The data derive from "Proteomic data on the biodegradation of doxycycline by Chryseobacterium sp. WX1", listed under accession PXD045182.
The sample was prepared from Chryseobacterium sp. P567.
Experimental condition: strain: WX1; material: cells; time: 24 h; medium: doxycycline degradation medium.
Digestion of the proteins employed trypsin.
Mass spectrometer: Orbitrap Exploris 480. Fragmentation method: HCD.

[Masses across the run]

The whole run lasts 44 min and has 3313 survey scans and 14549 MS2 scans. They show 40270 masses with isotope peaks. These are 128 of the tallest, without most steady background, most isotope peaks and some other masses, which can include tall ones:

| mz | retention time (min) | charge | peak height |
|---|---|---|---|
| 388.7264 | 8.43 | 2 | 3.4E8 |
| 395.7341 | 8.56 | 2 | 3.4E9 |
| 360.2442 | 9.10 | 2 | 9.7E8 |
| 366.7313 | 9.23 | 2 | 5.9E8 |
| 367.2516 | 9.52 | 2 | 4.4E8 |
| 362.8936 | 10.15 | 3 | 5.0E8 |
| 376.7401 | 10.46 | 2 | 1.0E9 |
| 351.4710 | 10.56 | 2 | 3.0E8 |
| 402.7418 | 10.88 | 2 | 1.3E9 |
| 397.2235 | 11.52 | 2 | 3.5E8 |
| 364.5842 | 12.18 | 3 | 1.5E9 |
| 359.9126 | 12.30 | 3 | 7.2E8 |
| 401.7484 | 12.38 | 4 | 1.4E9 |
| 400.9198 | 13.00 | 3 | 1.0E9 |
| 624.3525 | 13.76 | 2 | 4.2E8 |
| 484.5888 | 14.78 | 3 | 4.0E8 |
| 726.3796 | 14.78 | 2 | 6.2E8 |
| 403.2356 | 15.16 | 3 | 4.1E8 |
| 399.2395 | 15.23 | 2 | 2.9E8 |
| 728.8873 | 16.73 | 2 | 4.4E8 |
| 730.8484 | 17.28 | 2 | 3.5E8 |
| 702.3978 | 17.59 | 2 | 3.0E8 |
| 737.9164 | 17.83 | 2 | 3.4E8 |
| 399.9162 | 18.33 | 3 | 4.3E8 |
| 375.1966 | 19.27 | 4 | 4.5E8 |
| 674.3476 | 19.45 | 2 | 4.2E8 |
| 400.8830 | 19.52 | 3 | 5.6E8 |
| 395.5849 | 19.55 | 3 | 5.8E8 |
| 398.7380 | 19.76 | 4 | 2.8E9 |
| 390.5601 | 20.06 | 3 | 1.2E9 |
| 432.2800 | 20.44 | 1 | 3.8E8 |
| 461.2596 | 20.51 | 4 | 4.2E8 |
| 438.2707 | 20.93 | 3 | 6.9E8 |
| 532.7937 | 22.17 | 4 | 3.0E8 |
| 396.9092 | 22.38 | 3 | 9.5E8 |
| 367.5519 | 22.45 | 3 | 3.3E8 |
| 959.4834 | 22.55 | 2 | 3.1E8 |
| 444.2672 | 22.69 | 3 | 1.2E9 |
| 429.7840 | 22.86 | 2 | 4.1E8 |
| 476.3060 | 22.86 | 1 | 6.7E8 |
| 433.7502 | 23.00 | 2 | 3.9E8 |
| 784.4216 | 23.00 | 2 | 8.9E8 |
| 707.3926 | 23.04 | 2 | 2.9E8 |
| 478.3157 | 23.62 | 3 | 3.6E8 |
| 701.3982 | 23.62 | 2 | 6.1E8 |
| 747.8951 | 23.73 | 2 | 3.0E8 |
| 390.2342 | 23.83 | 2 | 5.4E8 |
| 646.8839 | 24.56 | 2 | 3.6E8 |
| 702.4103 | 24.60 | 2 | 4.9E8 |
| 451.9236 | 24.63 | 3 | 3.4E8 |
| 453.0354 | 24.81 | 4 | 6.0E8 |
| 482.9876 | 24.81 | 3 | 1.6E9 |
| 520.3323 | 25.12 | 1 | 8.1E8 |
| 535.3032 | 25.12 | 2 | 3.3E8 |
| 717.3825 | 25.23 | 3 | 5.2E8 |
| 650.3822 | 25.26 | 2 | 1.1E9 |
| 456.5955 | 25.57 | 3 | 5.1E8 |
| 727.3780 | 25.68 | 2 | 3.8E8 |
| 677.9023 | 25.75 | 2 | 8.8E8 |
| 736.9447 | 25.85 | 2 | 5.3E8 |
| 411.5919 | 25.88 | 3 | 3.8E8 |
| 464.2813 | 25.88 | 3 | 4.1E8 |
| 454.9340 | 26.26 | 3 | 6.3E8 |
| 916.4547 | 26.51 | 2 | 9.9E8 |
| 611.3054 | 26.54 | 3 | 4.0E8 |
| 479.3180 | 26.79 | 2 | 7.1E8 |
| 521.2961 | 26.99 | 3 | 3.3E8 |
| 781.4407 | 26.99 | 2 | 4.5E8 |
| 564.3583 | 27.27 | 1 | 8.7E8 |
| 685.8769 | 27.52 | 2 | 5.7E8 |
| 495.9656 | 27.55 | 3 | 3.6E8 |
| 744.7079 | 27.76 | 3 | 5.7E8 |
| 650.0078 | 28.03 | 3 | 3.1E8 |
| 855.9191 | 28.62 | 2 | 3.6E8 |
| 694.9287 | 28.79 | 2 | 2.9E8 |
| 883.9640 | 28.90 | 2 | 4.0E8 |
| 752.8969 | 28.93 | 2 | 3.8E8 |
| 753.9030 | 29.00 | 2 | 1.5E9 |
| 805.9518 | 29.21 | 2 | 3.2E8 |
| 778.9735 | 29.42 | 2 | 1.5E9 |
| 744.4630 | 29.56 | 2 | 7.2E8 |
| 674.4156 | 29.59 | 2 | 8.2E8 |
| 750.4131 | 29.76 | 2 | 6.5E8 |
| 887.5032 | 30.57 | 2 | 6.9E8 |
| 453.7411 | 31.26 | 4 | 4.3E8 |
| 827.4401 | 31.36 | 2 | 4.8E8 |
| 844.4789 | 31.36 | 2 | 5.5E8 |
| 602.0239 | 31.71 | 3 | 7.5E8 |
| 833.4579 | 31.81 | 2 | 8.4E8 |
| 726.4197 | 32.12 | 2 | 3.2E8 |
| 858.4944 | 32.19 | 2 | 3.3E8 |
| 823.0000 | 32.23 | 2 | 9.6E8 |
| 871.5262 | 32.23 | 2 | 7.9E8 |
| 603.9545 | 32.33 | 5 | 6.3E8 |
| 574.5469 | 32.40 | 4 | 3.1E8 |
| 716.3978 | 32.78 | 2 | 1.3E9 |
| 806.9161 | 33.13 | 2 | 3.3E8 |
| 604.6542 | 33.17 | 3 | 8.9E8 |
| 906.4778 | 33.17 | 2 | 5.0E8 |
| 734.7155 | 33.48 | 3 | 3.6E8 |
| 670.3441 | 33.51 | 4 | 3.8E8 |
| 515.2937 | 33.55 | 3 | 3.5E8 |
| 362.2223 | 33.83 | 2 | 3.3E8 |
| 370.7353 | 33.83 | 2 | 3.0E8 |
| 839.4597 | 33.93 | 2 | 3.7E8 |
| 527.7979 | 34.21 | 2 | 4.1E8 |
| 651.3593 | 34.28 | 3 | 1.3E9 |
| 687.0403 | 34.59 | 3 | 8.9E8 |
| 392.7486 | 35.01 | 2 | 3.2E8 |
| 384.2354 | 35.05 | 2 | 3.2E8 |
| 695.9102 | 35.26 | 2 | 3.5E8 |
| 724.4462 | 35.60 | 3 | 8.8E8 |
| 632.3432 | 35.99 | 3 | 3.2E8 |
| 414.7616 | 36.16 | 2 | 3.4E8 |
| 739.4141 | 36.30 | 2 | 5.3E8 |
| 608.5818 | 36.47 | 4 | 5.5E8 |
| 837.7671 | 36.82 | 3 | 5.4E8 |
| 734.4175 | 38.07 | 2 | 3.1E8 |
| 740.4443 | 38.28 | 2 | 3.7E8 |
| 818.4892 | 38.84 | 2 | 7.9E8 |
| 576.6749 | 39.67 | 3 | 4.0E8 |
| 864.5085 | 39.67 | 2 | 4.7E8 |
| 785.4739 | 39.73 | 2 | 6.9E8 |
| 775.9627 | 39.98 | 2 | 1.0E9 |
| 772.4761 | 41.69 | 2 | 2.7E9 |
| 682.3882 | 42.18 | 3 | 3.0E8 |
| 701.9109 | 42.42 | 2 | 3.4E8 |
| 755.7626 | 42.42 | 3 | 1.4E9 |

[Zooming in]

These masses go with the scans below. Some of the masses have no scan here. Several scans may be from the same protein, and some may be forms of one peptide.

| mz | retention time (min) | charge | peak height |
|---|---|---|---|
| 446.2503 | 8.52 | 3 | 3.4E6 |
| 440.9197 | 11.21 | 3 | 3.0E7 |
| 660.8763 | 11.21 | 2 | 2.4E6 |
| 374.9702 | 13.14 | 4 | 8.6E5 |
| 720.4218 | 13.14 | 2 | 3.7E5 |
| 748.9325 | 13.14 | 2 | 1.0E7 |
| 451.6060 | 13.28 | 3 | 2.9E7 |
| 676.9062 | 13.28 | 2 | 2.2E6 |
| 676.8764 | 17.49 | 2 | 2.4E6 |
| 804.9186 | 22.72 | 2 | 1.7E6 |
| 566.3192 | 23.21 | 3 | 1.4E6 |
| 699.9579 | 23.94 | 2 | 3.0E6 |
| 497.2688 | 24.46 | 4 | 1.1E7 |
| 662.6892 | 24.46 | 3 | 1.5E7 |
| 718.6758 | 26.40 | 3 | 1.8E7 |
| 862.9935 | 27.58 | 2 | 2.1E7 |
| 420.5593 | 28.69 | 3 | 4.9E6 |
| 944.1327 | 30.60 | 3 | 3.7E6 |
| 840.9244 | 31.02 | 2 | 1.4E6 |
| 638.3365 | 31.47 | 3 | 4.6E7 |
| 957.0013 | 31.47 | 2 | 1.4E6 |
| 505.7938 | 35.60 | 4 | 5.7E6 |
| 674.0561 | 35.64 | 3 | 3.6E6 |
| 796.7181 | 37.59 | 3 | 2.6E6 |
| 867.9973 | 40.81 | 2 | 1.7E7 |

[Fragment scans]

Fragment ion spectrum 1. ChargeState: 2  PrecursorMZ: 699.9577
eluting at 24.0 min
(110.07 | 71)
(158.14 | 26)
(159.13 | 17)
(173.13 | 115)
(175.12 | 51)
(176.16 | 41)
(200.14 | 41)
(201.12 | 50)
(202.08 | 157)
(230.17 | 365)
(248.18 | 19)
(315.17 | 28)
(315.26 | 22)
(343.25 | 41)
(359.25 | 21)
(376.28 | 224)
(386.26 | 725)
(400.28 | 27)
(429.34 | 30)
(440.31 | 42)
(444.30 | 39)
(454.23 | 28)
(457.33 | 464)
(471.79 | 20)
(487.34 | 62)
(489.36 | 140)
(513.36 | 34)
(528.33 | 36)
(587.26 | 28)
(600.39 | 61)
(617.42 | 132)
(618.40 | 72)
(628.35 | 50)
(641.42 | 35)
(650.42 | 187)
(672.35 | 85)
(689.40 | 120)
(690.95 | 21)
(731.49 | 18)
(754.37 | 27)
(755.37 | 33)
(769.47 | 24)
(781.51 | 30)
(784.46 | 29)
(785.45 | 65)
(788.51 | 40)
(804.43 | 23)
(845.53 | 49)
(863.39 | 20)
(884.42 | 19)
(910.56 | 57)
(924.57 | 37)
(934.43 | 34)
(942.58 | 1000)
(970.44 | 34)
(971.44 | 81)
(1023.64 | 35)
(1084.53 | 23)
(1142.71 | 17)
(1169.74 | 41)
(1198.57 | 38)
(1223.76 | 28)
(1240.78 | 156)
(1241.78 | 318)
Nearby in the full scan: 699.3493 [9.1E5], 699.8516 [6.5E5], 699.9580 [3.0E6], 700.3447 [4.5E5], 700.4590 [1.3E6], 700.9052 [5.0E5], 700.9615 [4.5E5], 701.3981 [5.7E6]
Interpretation: VK[+229.1629]PGGLELK[+229.1629] [firm]
Ion assignments: y1 (376.28), y2 (489.36), y3 (618.40), y4 (731.49), y5 (788.51), y6 (845.53), y7 (942.58), y7^2 (471.79), y8^2 (650.42), b2 (457.33), b6 (781.51), b7 (910.56), b8 (1023.64), y1-17 (359.25), y3-18 (600.39), y7-18 (924.57), y8-18^2 (641.42), b2-17 (440.31), a2 (429.34), precursor-18^2 (690.95), int(PGGLE) (454.23), tag ion (230.17)

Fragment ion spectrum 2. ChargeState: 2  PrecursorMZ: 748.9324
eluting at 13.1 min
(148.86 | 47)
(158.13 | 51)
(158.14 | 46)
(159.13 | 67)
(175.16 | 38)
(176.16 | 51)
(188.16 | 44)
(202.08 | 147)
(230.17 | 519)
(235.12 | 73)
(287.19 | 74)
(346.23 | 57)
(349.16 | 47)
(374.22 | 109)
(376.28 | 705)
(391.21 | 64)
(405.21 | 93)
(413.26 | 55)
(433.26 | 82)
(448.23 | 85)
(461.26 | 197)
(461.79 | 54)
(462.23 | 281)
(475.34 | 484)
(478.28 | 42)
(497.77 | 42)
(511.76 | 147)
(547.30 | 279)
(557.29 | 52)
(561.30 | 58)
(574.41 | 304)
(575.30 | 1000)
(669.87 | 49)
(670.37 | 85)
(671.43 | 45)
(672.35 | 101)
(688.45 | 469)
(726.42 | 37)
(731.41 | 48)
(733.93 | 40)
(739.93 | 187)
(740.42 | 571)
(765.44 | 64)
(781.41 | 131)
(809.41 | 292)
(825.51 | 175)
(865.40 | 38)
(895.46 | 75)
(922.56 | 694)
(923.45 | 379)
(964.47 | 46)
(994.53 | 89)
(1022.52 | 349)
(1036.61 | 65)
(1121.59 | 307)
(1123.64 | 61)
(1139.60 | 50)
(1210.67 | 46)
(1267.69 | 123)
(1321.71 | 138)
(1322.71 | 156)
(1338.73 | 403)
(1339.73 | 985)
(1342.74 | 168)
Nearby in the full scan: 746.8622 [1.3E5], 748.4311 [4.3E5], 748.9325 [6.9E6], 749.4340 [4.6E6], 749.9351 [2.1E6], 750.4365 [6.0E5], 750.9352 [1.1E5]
Interpretation: [+229.1629]-GSSNPHNVVK[+229.1629] [firm]
Ion assignments: y1 (376.28), y2 (475.34), y3 (574.41), y4 (688.45), y5 (825.51), y5^2 (413.26), y6 (922.56), y6^2 (461.79), y7 (1036.61), y8 (1123.64), y9 (1210.67), b1 (287.19), b2 (374.22), b3 (461.26), b4 (575.30), b5 (672.35), b6 (809.41), b6^2 (405.21), b7 (923.45), b7^2 (462.23), b8 (1022.52), b8^2 (511.76), b9 (1121.59), b9^2 (561.30), y4-17 (671.43), b4-18 (557.29), a2 (346.23), a3 (433.26), a4 (547.30), a6 (781.41), a7 (895.46), a8 (994.53), precursor-18^2 (739.93), precursor-17^2 (740.42), int(PH) (235.12), int(NPH) (349.16), int(PHNV) (448.23), tag ion (230.17)

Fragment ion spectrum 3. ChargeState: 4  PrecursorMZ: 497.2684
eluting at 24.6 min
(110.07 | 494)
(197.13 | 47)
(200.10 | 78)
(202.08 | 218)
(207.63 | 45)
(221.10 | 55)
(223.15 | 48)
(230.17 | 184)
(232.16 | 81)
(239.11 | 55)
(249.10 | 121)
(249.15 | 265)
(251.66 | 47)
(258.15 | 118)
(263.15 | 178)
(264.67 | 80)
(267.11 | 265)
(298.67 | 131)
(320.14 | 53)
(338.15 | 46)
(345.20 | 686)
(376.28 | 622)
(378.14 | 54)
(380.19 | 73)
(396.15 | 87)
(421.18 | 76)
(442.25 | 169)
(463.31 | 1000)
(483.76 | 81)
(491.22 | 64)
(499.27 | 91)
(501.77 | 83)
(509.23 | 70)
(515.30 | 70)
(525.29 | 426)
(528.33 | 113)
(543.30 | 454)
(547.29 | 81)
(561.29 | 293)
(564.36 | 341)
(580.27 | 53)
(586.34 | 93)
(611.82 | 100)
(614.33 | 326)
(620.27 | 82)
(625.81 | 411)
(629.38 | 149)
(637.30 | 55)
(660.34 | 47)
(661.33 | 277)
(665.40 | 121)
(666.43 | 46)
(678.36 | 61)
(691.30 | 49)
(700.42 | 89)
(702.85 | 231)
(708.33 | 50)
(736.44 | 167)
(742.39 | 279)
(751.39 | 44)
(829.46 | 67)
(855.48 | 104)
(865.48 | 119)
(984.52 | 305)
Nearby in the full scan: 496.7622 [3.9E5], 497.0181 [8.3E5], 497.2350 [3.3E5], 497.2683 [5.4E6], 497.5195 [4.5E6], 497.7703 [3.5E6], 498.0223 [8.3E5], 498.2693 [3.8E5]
Interpretation: [+229.1629]-DPTAQLEHEATTSK[+229.1629] [firm]
Ion assignments: y1 (376.28), y2 (463.31), y2^2 (232.16), y3 (564.36), y4 (665.40), y5 (736.44), y6 (865.48), y7^2 (501.77), b1 (345.20), b2 (442.25), b3 (543.30), b4 (614.33), b5 (742.39), b6 (855.48), b7 (984.52), b8^2 (561.29), b9^2 (625.81), b10^2 (661.33), y2-18^2 (223.15), y10-17^2 (678.36), b3-18 (525.29), b11-18^2 (702.85), a3 (515.30), a4 (586.34), int(AQ) (200.10), int(EH-28) (239.11), int(EH-18) (249.10), int(EH) (267.11), int(HEA-18) (320.14), int(HEA) (338.15), int(EHE-18) (378.14), int(LEH) (380.19), int(EHE) (396.15), int(LEHE) (509.23), H immonium (110.07), tag ion (230.17)

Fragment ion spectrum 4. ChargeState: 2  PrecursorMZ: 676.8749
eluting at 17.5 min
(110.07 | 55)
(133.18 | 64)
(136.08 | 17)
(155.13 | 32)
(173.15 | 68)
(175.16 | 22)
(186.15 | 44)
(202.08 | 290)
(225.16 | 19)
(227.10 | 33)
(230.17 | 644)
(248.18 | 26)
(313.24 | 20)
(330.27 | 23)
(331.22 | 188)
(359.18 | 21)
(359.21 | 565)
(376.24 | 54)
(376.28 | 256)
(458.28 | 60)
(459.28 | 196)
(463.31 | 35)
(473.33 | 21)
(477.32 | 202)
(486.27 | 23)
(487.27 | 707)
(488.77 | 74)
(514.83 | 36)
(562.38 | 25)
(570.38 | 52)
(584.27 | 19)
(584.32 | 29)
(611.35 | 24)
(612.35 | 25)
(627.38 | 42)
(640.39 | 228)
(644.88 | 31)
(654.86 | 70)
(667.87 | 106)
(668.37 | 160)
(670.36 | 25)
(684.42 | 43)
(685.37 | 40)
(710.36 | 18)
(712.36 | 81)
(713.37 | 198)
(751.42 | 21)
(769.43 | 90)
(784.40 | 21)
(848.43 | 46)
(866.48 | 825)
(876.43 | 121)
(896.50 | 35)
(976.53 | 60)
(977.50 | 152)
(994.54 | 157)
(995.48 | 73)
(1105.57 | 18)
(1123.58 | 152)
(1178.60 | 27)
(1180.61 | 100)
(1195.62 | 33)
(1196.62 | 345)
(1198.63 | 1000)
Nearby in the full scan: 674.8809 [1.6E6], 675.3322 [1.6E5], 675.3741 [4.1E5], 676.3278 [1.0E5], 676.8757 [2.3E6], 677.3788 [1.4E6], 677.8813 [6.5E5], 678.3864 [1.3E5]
Interpretation: [+229.1629]-EQPEYTK[+229.1629] [firm]
Ion assignments: y1 (376.28), y2 (477.32), y3 (640.39), y4 (769.43), y5 (866.48), y6 (994.54), b1 (359.21), b2 (487.27), b3 (584.32), b4 (713.37), b5 (876.43), y4-18 (751.42), y6-18 (976.53), y6-18^2 (488.77), a1 (331.22), a2 (459.28), a4 (685.37), a5 (848.43), precursor-18^2 (667.87), precursor-17^2 (668.37), int(PE) (227.10), Y immonium (136.08), tag ion (230.17)

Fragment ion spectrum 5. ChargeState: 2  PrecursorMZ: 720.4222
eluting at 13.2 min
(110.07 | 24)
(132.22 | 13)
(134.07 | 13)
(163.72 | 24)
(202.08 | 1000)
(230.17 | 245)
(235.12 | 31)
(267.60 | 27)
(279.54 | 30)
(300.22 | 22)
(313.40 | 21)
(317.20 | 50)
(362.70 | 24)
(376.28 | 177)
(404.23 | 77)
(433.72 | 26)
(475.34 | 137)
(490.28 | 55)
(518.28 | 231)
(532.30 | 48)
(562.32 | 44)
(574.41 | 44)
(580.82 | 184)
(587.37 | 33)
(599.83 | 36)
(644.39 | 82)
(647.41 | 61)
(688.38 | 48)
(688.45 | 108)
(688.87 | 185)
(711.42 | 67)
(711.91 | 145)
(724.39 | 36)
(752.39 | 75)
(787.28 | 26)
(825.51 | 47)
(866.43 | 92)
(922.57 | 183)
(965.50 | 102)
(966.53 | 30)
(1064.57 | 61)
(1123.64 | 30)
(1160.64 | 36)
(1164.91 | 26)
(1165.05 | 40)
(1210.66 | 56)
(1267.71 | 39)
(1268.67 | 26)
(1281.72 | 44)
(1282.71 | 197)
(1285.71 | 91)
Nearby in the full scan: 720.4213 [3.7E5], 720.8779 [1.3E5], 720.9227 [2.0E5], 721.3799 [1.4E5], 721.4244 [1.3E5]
Compared with scan 2, this peptide measures about 57.02 Da lighter. The two peak together, so the shorter may have broken off the longer in the ion source. Recurring here: that scan's y1, y2, y3, y4, y5, y6 and y8. Moved by the same mass: that scan's b2 to 317.20 (b1 here), b3 to 404.23 (b2 here), b4 to 518.28 (b3 here), b6 to 752.39 (b5 here), b7 to 866.43 (b6 here).
Interpretation: [+229.1629]-SSNPHNVVK[+229.1629] [firm]
Ion assignments: y1 (376.28), y2 (475.34), y3 (574.41), y4 (688.45), y5 (825.51), y6 (922.57), y8 (1123.64), y8^2 (562.32), b1 (317.20), b2 (404.23), b3 (518.28), b5 (752.39), b6 (866.43), b6^2 (433.72), b7 (965.50), b8 (1064.57), a3 (490.28), a5 (724.39), precursor-18^2 (711.42), precursor-17^2 (711.91), H immonium (110.07), tag ion (230.17)

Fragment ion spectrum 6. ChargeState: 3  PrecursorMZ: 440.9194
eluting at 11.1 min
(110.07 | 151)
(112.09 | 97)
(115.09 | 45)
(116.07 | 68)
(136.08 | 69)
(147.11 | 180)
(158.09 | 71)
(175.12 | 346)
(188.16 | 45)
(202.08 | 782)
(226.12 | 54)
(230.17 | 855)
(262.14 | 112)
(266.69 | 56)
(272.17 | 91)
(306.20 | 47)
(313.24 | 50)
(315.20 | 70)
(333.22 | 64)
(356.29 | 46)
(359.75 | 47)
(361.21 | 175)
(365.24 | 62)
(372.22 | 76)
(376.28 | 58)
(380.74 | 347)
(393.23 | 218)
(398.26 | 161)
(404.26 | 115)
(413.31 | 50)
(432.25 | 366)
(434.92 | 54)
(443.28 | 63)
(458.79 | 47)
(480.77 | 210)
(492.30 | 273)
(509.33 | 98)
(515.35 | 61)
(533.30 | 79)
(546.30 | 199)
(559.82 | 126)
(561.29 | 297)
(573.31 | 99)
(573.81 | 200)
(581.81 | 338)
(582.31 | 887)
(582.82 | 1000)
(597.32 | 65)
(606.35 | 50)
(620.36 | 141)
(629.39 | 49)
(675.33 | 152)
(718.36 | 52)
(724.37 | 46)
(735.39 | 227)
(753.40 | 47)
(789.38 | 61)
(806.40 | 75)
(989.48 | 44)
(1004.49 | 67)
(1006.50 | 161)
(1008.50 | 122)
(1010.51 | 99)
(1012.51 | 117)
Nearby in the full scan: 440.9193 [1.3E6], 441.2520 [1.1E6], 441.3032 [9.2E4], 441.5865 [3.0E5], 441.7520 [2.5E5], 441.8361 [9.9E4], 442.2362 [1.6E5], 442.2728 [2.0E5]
Interpretation: [+229.1629]-MAENNK[+229.1629]R [firm]
Ion assignments: y1 (175.12), y2^2 (266.69), y4^2 (380.74), y6^2 (480.77), b1 (361.21), b2 (432.25), b3 (561.29), b4 (675.33), b5 (789.38), y1-17 (158.09), y2-17 (515.35), y3-17 (629.39), y3-17^2 (315.20), y4-17^2 (372.22), a1 (333.22), a3 (533.30), precursor-18^3 (434.92), R-17 immonium (112.09), tag ion (230.17)

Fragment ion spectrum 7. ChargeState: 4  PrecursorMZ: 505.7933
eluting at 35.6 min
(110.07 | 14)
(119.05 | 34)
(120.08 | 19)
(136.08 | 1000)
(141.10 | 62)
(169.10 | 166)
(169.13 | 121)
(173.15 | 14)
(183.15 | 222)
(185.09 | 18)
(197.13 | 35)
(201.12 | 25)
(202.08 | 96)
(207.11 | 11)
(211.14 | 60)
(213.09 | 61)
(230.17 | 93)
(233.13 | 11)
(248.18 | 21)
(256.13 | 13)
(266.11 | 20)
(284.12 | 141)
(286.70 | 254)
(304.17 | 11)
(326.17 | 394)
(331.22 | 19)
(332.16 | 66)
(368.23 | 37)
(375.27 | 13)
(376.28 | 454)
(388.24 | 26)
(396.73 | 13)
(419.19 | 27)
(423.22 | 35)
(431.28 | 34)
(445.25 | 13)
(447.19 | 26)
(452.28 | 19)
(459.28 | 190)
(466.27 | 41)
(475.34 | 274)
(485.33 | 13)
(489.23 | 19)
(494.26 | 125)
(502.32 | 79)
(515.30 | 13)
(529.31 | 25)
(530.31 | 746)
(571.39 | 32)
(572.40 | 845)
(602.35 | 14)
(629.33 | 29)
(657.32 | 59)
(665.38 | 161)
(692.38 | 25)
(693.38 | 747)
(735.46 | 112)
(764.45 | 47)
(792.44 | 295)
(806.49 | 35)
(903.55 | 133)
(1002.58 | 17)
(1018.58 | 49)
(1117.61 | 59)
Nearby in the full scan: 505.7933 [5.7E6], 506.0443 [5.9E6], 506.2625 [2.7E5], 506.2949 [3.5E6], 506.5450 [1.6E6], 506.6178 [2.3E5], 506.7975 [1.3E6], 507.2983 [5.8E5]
Interpretation: [+229.1629]-TGAAYVPIDPAYPVK[+229.1629] [firm]
Ion assignments: y1 (376.28), y2 (475.34), y3 (572.40), y3^2 (286.70), y4 (735.46), y4^2 (368.23), y5 (806.49), y6 (903.55), y6^2 (452.28), y7 (1018.58), b1 (331.22), b2 (388.24), b3 (459.28), b4 (530.31), b5 (693.38), b6 (792.44), b8 (1002.58), b9 (1117.61), a3 (431.28), a4 (502.32), a5 (665.38), a6 (764.45), int(PA-28) (141.10), int(PA) (169.10), int(VP-28) (169.13), int(PI-28) (183.15), int(DP-28) (185.09), int(VP) (197.13), int(PI) (211.14), int(DP) (213.09), int(DPA) (284.12), int(PID) (326.17), int(PAY) (332.16), int(PIDP) (423.22), int(DPAY) (447.19), int(PIDPA) (494.26), int(PIDPAY) (657.32), Y immonium (136.08), tag ion (230.17)

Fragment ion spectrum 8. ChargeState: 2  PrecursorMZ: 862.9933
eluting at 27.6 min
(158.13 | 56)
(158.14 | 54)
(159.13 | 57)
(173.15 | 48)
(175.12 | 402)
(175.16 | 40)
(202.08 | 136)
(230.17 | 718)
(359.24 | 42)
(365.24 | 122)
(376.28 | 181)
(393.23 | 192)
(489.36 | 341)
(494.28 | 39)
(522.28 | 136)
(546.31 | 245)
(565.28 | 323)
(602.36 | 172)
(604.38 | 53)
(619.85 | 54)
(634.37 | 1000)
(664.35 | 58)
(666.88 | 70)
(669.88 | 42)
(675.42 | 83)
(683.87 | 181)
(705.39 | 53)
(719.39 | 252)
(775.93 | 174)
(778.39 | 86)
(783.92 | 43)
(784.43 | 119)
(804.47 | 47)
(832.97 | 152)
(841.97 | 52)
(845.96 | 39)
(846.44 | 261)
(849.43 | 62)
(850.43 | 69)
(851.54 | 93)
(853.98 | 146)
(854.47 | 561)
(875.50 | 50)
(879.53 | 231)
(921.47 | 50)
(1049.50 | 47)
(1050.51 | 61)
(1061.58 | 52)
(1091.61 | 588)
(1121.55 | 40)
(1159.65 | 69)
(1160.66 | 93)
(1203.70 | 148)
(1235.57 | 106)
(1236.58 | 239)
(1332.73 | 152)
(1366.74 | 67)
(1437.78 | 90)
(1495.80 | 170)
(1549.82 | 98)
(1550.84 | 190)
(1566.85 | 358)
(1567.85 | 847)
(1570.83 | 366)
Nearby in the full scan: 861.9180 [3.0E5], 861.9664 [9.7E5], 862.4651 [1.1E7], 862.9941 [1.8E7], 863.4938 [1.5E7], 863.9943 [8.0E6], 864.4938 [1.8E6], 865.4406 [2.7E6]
Interpretation: [+229.1629]-YEK[+229.1629]PDFQAIR [firm]
Ion assignments: y1 (175.12), y3 (359.24), y5 (634.37), y7 (846.44), y8 (1203.70), y8^2 (602.36), y9^2 (666.88), b1 (393.23), b2 (522.28), b3 (879.53), b5 (1091.61), b5^2 (546.31), b6^2 (619.85), b7 (1366.74), b7^2 (683.87), b8 (1437.78), b8^2 (719.39), b9^2 (775.93), a1 (365.24), a2 (494.28), a3 (851.54), precursor-18^2 (853.98), precursor-17^2 (854.47), tag ion (230.17)

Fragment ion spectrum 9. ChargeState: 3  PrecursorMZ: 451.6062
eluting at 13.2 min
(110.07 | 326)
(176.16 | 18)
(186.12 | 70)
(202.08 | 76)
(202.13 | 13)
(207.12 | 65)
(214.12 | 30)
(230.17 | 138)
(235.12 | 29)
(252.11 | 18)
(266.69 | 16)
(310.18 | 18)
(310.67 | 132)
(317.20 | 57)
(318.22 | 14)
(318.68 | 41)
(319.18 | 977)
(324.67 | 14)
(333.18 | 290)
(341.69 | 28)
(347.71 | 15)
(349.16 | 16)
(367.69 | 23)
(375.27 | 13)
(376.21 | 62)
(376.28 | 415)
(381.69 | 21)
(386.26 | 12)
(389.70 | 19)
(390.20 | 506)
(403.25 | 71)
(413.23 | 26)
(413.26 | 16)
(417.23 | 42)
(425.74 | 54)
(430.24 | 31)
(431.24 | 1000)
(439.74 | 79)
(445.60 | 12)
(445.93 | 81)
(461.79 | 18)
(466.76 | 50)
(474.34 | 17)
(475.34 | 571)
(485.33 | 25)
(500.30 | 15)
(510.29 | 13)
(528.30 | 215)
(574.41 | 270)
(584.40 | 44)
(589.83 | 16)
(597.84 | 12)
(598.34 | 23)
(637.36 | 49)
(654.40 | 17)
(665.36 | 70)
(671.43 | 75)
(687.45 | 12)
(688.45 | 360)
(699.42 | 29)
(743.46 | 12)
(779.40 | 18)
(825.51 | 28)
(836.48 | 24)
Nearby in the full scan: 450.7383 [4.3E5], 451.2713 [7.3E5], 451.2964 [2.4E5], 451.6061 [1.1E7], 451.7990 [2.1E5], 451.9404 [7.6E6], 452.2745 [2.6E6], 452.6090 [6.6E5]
Relative to scan 5, this peptide measures about 87.03 Da lighter. Recurring here: that scan's b1, y1, y2, y3, y4 and y5. Moved by the same mass, divided by the ion's charge: scan 5's b3 to 431.24 (b2 here), b5 to 665.36 (b4 here), b6 to 779.40 (b5 here), b6^2 to 390.20 (b5^2 here).
Interpretation: [+229.1629]-SNPHNVVK[+229.1629] [firm]
Ion assignments: y1 (376.28), y2 (475.34), y3 (574.41), y4 (688.45), y5 (825.51), y5^2 (413.26), y6^2 (461.79), b1 (317.20), b2 (431.24), b3 (528.30), b4 (665.36), b4^2 (333.18), b5 (779.40), b5^2 (390.20), b6^2 (439.74), y4-17 (671.43), b2-18 (413.23), b3-18 (510.29), b4-17^2 (324.67), b5-17^2 (381.69), a2 (403.25), a3 (500.30), a4 (637.36), precursor-18^3 (445.60), precursor-17^3 (445.93), int(NV-28) (186.12), int(PH-28) (207.12), int(NV) (214.12), int(PH) (235.12), int(HN) (252.11), int(NPH) (349.16), H immonium (110.07), tag ion (230.17)

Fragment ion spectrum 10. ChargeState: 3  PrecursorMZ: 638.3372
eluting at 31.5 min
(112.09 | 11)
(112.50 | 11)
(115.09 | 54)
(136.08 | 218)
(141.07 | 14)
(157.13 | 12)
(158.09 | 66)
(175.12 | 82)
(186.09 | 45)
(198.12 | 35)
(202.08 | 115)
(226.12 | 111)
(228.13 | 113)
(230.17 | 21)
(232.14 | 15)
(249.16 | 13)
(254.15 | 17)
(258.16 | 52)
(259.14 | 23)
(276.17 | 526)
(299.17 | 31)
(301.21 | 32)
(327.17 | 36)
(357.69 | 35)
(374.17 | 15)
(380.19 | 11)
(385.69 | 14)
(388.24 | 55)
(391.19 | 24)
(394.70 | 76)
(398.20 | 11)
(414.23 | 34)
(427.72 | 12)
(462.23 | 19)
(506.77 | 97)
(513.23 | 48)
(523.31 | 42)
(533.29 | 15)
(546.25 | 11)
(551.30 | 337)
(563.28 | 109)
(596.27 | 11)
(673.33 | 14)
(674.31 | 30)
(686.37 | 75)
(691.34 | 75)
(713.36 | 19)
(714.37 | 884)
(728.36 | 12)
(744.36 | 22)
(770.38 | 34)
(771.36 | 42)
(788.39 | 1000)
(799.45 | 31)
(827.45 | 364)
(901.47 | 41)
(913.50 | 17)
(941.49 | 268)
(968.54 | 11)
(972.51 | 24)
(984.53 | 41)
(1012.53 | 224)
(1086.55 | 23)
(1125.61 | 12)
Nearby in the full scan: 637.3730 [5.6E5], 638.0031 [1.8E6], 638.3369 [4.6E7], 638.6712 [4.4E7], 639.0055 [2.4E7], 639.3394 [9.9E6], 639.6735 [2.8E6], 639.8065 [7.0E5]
Interpretation: [+229.1629]-ASYYINAIPQTADTR [firm]
Ion assignments: y1 (175.12), y2 (276.17), y3 (391.19), y4 (462.23), y5 (563.28), y6 (691.34), y7 (788.39), y7^2 (394.70), y8 (901.47), y9 (972.51), y10 (1086.55), b1 (301.21), b2 (388.24), b3 (551.30), b4 (714.37), b5 (827.45), b6 (941.49), b7 (1012.53), b8 (1125.61), y1-17 (158.09), y2-18 (258.16), y2-17 (259.14), y3-17 (374.17), y5-17 (546.25), y6-18 (673.33), y6-17 (674.31), y7-18 (770.38), y7-17 (771.36), y7-18^2 (385.69), b3-18 (533.29), a3 (523.31), a4 (686.37), a5 (799.45), a6 (913.50), a7 (984.53), int(NA) (186.09), int(PQ-28) (198.12), int(PQ) (226.12), int(IN) (228.13), int(INA) (299.17), int(PQT) (327.17), int(PQTA) (398.20), int(PQTAD) (513.23), R-17 immonium (112.09), Y immonium (136.08), tag ion (230.17)

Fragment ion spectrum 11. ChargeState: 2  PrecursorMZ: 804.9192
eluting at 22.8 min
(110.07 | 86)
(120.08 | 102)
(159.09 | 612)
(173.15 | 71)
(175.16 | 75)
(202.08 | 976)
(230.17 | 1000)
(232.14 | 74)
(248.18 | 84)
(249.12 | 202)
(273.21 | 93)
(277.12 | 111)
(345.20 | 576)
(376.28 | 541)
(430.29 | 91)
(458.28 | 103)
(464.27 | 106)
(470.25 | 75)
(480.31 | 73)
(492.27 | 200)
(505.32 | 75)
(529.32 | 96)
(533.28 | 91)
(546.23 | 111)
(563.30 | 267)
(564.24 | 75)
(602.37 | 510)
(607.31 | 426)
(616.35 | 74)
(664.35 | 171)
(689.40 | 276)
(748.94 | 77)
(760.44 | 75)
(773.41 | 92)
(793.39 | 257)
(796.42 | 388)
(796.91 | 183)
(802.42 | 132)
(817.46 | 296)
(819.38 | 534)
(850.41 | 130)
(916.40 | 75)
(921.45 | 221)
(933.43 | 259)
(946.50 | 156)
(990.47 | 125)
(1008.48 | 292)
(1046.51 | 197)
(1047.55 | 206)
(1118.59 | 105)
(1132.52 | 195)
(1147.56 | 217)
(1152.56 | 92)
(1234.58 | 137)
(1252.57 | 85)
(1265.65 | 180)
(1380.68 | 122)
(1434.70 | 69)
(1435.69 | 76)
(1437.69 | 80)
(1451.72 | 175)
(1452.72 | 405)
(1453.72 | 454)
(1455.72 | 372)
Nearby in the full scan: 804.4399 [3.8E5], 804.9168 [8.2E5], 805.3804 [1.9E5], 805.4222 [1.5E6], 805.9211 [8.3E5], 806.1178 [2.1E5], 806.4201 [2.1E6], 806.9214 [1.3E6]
Interpretation: [+229.1629]-DIASADGMNEK[+229.1629] [firm]
Ion assignments: y1 (376.28), y2 (505.32), b1 (345.20), b2 (458.28), b3 (529.32), b4 (616.35), b6 (802.42), b8 (990.47), a2 (430.29), tag ion (230.17)

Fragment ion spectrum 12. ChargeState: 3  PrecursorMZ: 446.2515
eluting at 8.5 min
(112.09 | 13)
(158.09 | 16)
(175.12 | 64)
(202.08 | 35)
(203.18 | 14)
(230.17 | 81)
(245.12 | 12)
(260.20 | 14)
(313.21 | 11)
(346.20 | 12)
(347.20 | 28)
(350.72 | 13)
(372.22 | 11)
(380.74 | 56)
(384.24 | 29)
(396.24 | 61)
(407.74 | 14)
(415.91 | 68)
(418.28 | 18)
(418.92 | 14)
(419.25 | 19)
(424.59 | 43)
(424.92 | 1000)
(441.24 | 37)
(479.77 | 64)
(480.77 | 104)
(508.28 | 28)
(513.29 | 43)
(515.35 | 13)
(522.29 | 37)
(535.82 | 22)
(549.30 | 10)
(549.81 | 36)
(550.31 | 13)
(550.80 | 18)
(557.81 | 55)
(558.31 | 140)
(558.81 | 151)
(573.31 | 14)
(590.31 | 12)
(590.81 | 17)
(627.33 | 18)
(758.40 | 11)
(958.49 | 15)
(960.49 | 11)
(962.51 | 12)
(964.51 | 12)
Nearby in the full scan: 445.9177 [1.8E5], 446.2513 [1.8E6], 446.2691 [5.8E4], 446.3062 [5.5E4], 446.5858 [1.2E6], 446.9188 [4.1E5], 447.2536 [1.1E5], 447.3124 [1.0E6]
Relative to scan 6, this peptide measures about 16.00 Da heavier. Shared peaks include that scan's y1, y4^2 and y6^2.
Interpretation: [+229.1629]-M[+15.9949]AENNK[+229.1629]R [good]
Ion assignments: y1 (175.12), y4^2 (380.74), y6^2 (480.77), y1-17 (158.09), y2-17 (515.35), y4-17^2 (372.22), b2-64 (384.24), b3-64 (513.29), b4-64 (627.33), b6-17^2 (573.31), a3 (549.30), precursor-64^3 (424.92), R-17 immonium (112.09), tag ion (230.17)

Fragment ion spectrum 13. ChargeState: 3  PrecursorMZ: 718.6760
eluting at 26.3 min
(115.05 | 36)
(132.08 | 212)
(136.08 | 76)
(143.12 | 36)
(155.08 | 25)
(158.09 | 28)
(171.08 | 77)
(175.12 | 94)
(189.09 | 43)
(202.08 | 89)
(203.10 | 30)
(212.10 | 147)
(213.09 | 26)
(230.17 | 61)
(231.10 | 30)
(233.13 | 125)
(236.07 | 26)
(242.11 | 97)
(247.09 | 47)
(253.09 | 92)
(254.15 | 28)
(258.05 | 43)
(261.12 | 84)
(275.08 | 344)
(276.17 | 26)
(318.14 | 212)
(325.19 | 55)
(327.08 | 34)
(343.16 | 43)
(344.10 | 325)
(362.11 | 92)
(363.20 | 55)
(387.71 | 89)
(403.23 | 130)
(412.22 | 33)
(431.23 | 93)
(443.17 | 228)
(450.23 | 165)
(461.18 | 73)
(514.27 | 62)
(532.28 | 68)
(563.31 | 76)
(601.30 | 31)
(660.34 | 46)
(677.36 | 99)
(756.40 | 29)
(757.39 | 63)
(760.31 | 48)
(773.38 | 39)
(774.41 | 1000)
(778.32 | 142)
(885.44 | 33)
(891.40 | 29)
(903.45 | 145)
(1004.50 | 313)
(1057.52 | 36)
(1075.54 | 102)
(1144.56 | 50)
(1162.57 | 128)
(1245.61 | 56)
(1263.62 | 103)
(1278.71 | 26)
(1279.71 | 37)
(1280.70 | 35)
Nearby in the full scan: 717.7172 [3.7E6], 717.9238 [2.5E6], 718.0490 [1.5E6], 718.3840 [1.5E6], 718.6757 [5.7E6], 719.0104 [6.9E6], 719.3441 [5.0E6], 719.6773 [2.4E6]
Interpretation: NC[+57.0215]SVPYGITSATEPNISSTR [firm]
Ion assignments: y1 (175.12), y2 (276.17), y3 (363.20), y4 (450.23), y5 (563.31), y6 (677.36), y7 (774.41), y7^2 (387.71), y8 (903.45), y9 (1004.50), y10 (1075.54), y11 (1162.57), y12 (1263.62), b2 (275.08), b3 (362.11), b4 (461.18), b7 (778.32), b8 (891.40), y1-17 (158.09), y6-17 (660.34), y7-18 (756.40), y7-17 (757.39), y8-18 (885.44), y10-18 (1057.52), y11-18 (1144.56), y12-18 (1245.61), b2-17 (258.05), b3-18 (344.10), b4-18 (443.17), b7-18 (760.31), a2 (247.09), int(TS-18) (171.08), int(TS) (189.09), int(TE-28) (203.10), int(PN) (212.10), int(TE-18) (213.09), int(TE) (231.10), int(PY-28) (233.13), int(PY) (261.12), int(PYG) (318.14), int(PNI) (325.19), int(PNIS) (412.22), int(PYGI) (431.23), int(PYGIT) (532.28), Y immonium (136.08)

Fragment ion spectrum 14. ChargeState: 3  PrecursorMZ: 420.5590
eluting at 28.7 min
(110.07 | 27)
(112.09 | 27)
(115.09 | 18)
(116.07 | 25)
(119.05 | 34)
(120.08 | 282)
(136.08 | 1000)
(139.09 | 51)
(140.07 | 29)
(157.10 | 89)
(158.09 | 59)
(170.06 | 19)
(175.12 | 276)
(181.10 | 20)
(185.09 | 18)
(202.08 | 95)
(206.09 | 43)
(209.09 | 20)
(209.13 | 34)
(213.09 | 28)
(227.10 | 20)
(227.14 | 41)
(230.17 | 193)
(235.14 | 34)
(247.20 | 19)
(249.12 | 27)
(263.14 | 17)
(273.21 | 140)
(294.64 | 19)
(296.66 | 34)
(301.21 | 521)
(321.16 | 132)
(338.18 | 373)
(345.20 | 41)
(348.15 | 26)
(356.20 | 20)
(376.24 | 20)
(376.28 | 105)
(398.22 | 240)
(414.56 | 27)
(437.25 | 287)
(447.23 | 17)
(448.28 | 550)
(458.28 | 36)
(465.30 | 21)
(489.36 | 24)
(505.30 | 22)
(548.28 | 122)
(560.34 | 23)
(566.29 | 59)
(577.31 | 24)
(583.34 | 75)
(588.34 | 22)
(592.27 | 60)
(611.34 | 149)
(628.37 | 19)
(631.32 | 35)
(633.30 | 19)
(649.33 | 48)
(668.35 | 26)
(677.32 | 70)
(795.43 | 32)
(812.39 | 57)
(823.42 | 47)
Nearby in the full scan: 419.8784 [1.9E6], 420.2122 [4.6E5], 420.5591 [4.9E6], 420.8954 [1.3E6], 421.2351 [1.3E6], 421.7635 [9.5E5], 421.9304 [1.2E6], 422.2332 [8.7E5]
Interpretation: [+229.1629]-AFYT[-18.0106]EVYR [good]
Ion assignments: y1 (175.12), y2 (338.18), y3 (437.25), y4 (566.29), y5 (649.33), y6 (812.39), b1 (301.21), b2 (448.28), b3 (611.34), b5 (823.42), y1-17 (158.09), y2-17 (321.16), y4-18 (548.28), y5-18 (631.32), a1 (273.21), a3 (583.34), a5 (795.43), precursor-18^3 (414.56), int(T[-18.0106]E-28) (185.09), int(T[-18.0106]E) (213.09), int(VY-28) (235.14), int(VY) (263.14), R-17 immonium (112.09), F immonium (120.08), Y immonium (136.08), tag ion (230.17)

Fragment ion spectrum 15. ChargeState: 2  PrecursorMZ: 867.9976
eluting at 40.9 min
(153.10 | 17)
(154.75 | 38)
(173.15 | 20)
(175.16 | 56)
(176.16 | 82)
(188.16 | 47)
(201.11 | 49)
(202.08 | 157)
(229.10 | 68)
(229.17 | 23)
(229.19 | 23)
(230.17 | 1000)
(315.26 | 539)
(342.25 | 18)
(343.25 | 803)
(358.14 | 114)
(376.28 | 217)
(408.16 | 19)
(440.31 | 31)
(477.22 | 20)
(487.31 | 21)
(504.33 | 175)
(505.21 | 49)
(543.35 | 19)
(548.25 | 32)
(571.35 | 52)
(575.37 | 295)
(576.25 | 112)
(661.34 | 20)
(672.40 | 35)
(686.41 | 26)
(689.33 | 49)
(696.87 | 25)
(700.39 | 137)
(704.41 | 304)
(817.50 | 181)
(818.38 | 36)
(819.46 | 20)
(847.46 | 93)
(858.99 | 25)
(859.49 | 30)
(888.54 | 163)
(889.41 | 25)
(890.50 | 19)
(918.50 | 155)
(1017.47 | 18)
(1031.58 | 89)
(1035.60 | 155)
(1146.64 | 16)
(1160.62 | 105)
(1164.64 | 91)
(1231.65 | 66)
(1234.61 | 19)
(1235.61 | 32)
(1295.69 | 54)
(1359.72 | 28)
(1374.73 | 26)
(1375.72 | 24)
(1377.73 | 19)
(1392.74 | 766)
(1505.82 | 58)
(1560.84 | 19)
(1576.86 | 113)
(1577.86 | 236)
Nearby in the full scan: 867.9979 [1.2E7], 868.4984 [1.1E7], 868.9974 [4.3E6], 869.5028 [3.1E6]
Interpretation: [+229.1629]-LPMEFAIEAQK[+229.1629] [firm]
Ion assignments: y1 (376.28), y2 (504.33), y3 (575.37), y4 (704.41), y5 (817.50), y6 (888.54), y7 (1035.60), y8 (1164.64), y9 (1295.69), y10 (1392.74), y10^2 (696.87), b1 (343.25), b2 (440.31), b3 (571.35), b4 (700.39), b5 (847.46), b6 (918.50), b7 (1031.58), b8 (1160.62), b9 (1231.65), b10 (1359.72), y2-17 (487.31), y4-18 (686.41), y8-18 (1146.64), y10-18 (1374.73), y10-17 (1375.72), a1 (315.26), a3 (543.35), a4 (672.40), a5 (819.46), a6 (890.50), precursor-18^2 (858.99), precursor-17^2 (859.49), int(PM-28) (201.11), int(PM) (229.10), int(PME) (358.14), int(MEF) (408.16), int(PMEF) (505.21), int(PMEFA) (576.25), int(PMEFAI) (689.33), tag ion (230.17)

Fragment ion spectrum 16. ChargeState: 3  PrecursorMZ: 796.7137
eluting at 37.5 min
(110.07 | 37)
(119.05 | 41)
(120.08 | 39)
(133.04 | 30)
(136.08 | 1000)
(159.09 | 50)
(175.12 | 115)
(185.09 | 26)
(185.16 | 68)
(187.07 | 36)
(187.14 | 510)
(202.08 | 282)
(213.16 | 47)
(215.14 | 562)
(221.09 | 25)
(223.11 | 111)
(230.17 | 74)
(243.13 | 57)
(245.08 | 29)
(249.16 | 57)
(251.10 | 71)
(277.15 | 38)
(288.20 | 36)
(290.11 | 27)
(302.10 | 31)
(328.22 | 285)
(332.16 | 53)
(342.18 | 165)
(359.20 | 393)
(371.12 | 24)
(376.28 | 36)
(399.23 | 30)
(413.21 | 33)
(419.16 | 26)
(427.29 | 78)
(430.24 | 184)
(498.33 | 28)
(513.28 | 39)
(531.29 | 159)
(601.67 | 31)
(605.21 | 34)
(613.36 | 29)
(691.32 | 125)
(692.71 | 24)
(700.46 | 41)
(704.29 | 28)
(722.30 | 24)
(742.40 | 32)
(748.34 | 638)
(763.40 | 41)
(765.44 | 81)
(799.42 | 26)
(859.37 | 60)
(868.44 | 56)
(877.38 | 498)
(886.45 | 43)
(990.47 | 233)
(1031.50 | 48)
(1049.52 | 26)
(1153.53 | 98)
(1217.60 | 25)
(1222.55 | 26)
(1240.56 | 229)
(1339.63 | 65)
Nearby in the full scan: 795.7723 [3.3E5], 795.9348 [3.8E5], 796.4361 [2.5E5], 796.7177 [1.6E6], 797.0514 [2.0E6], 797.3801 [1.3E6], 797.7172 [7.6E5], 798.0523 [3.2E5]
Interpretation: TLVIADEGSYVSYLEGC[+57.0215]TAPSR [good]
Ion assignments: y1 (175.12), y3 (359.20), y4 (430.24), y5 (531.29), y6 (691.32), y7 (748.34), y8 (877.38), y9 (990.47), y10 (1153.53), y11 (1240.56), y12 (1339.63), b2 (215.14), b4 (427.29), b5 (498.33), b6 (613.36), b7 (742.40), b8 (799.42), b9 (886.45), b10 (1049.52), y3-17 (342.18), y4-17 (413.21), y5-18 (513.28), y8-18 (859.37), y11-18 (1222.55), b9-18 (868.44), b10-18 (1031.50), b12-18 (1217.60), a2 (187.14), int(PS) (185.09), int(LV-28) (185.16), int(AD) (187.07), int(LV) (213.16), int(SY-28) (223.11), int(LE) (243.13), int(DE) (245.08), int(YL-28) (249.16), int(SY) (251.10), int(YL) (277.15), int(DEG) (302.10), C(cam) immonium (133.04), Y immonium (136.08)

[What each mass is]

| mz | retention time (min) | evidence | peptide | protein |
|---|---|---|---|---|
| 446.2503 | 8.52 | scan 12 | [+229.1629]-M[+15.9949]AENNK[+229.1629]R | VWA domain-containing protein (A0A411DND8) |
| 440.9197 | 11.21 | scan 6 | [+229.1629]-MAENNK[+229.1629]R | VWA domain-containing protein (A0A411DND8) |
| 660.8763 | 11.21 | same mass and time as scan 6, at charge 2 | [+229.1629]-MAENNK[+229.1629]R | VWA domain-containing protein (A0A411DND8) |
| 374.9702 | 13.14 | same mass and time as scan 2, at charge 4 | [+229.1629]-GSSNPHNVVK[+229.1629] | rpsE |
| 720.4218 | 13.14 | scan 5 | [+229.1629]-SSNPHNVVK[+229.1629] | rpsE |
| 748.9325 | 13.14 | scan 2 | [+229.1629]-GSSNPHNVVK[+229.1629] | rpsE |
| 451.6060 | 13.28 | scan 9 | [+229.1629]-SNPHNVVK[+229.1629] | rpsE |
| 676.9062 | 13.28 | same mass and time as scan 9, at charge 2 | [+229.1629]-SNPHNVVK[+229.1629] | rpsE |
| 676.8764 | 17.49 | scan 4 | [+229.1629]-EQPEYTK[+229.1629] | VWA domain-containing protein (A0A411DND8) |
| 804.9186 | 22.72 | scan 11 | [+229.1629]-DIASADGMNEK[+229.1629] | Linear amide C-N hydrolase (A0A5R9PIZ6) |
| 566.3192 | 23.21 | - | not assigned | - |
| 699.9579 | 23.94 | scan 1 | VK[+229.1629]PGGLELK[+229.1629] | rpsE |
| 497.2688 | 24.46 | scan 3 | [+229.1629]-DPTAQLEHEATTSK[+229.1629] | sufB |
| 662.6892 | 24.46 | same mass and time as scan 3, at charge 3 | [+229.1629]-DPTAQLEHEATTSK[+229.1629] | sufB |
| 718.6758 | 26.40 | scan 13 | NC[+57.0215]SVPYGITSATEPNISSTR | Linear amide C-N hydrolase (A0A5R9PIZ6) |
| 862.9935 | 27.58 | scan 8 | [+229.1629]-YEK[+229.1629]PDFQAIR | sufB |
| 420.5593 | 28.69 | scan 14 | [+229.1629]-AFYT[-18.0106]EVYR | VWA domain-containing protein (A0A411DND8) |
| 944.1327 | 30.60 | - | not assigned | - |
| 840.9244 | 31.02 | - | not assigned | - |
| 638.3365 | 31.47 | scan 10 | [+229.1629]-ASYYINAIPQTADTR | Linear amide C-N hydrolase (A0A5R9PIZ6) |
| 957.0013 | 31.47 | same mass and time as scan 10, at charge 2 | [+229.1629]-ASYYINAIPQTADTR | Linear amide C-N hydrolase (A0A5R9PIZ6) |
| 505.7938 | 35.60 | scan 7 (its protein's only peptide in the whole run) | [+229.1629]-TGAAYVPIDPAYPVK[+229.1629] | Amino acid adenylation domain-containing protein (A0AAD1DWC7) (rests on one peptide) |
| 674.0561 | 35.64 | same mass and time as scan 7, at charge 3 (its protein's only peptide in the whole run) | [+229.1629]-TGAAYVPIDPAYPVK[+229.1629] | Amino acid adenylation domain-containing protein (A0AAD1DWC7) (rests on one peptide) |
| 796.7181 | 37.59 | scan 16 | TLVIADEGSYVSYLEGC[+57.0215]TAPSR | sufB |
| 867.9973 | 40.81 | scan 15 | [+229.1629]-LPMEFAIEAQK[+229.1629] | sufB |

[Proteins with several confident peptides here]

- Scans 1, 2, 5 and 9: 4 peptides of Small ribosomal subunit protein uS5 (rpsE, A0A1Z3W7G6, Chryseobacterium indologenes). These scans cover residues 10-18 and 135-144 of its 173 residues.
- Scans 3, 8, 15 and 16: 4 peptides of Fe-S cluster assembly protein SufB (sufB, A0A1Z3W6R6, Chryseobacterium indologenes). These scans cover residues 77-86, 225-246, 413-426 and 461-471 of its 482 residues.
- Scans 4, 6, 12 and 14: 3 peptides of VWA domain-containing protein (EU348_11680, A0A411DND8, Chryseobacterium indologenes). These scans cover residues 192-198, 661-668 and 794-800 of its 801 residues.
- Scans 10, 11 and 13: 3 peptides of Linear amide C-N hydrolase (EG352_09900, A0A5R9PIZ6, Chryseobacterium indologenes). These scans cover residues 85-95, 235-249 and 261-280 of its 349 residues.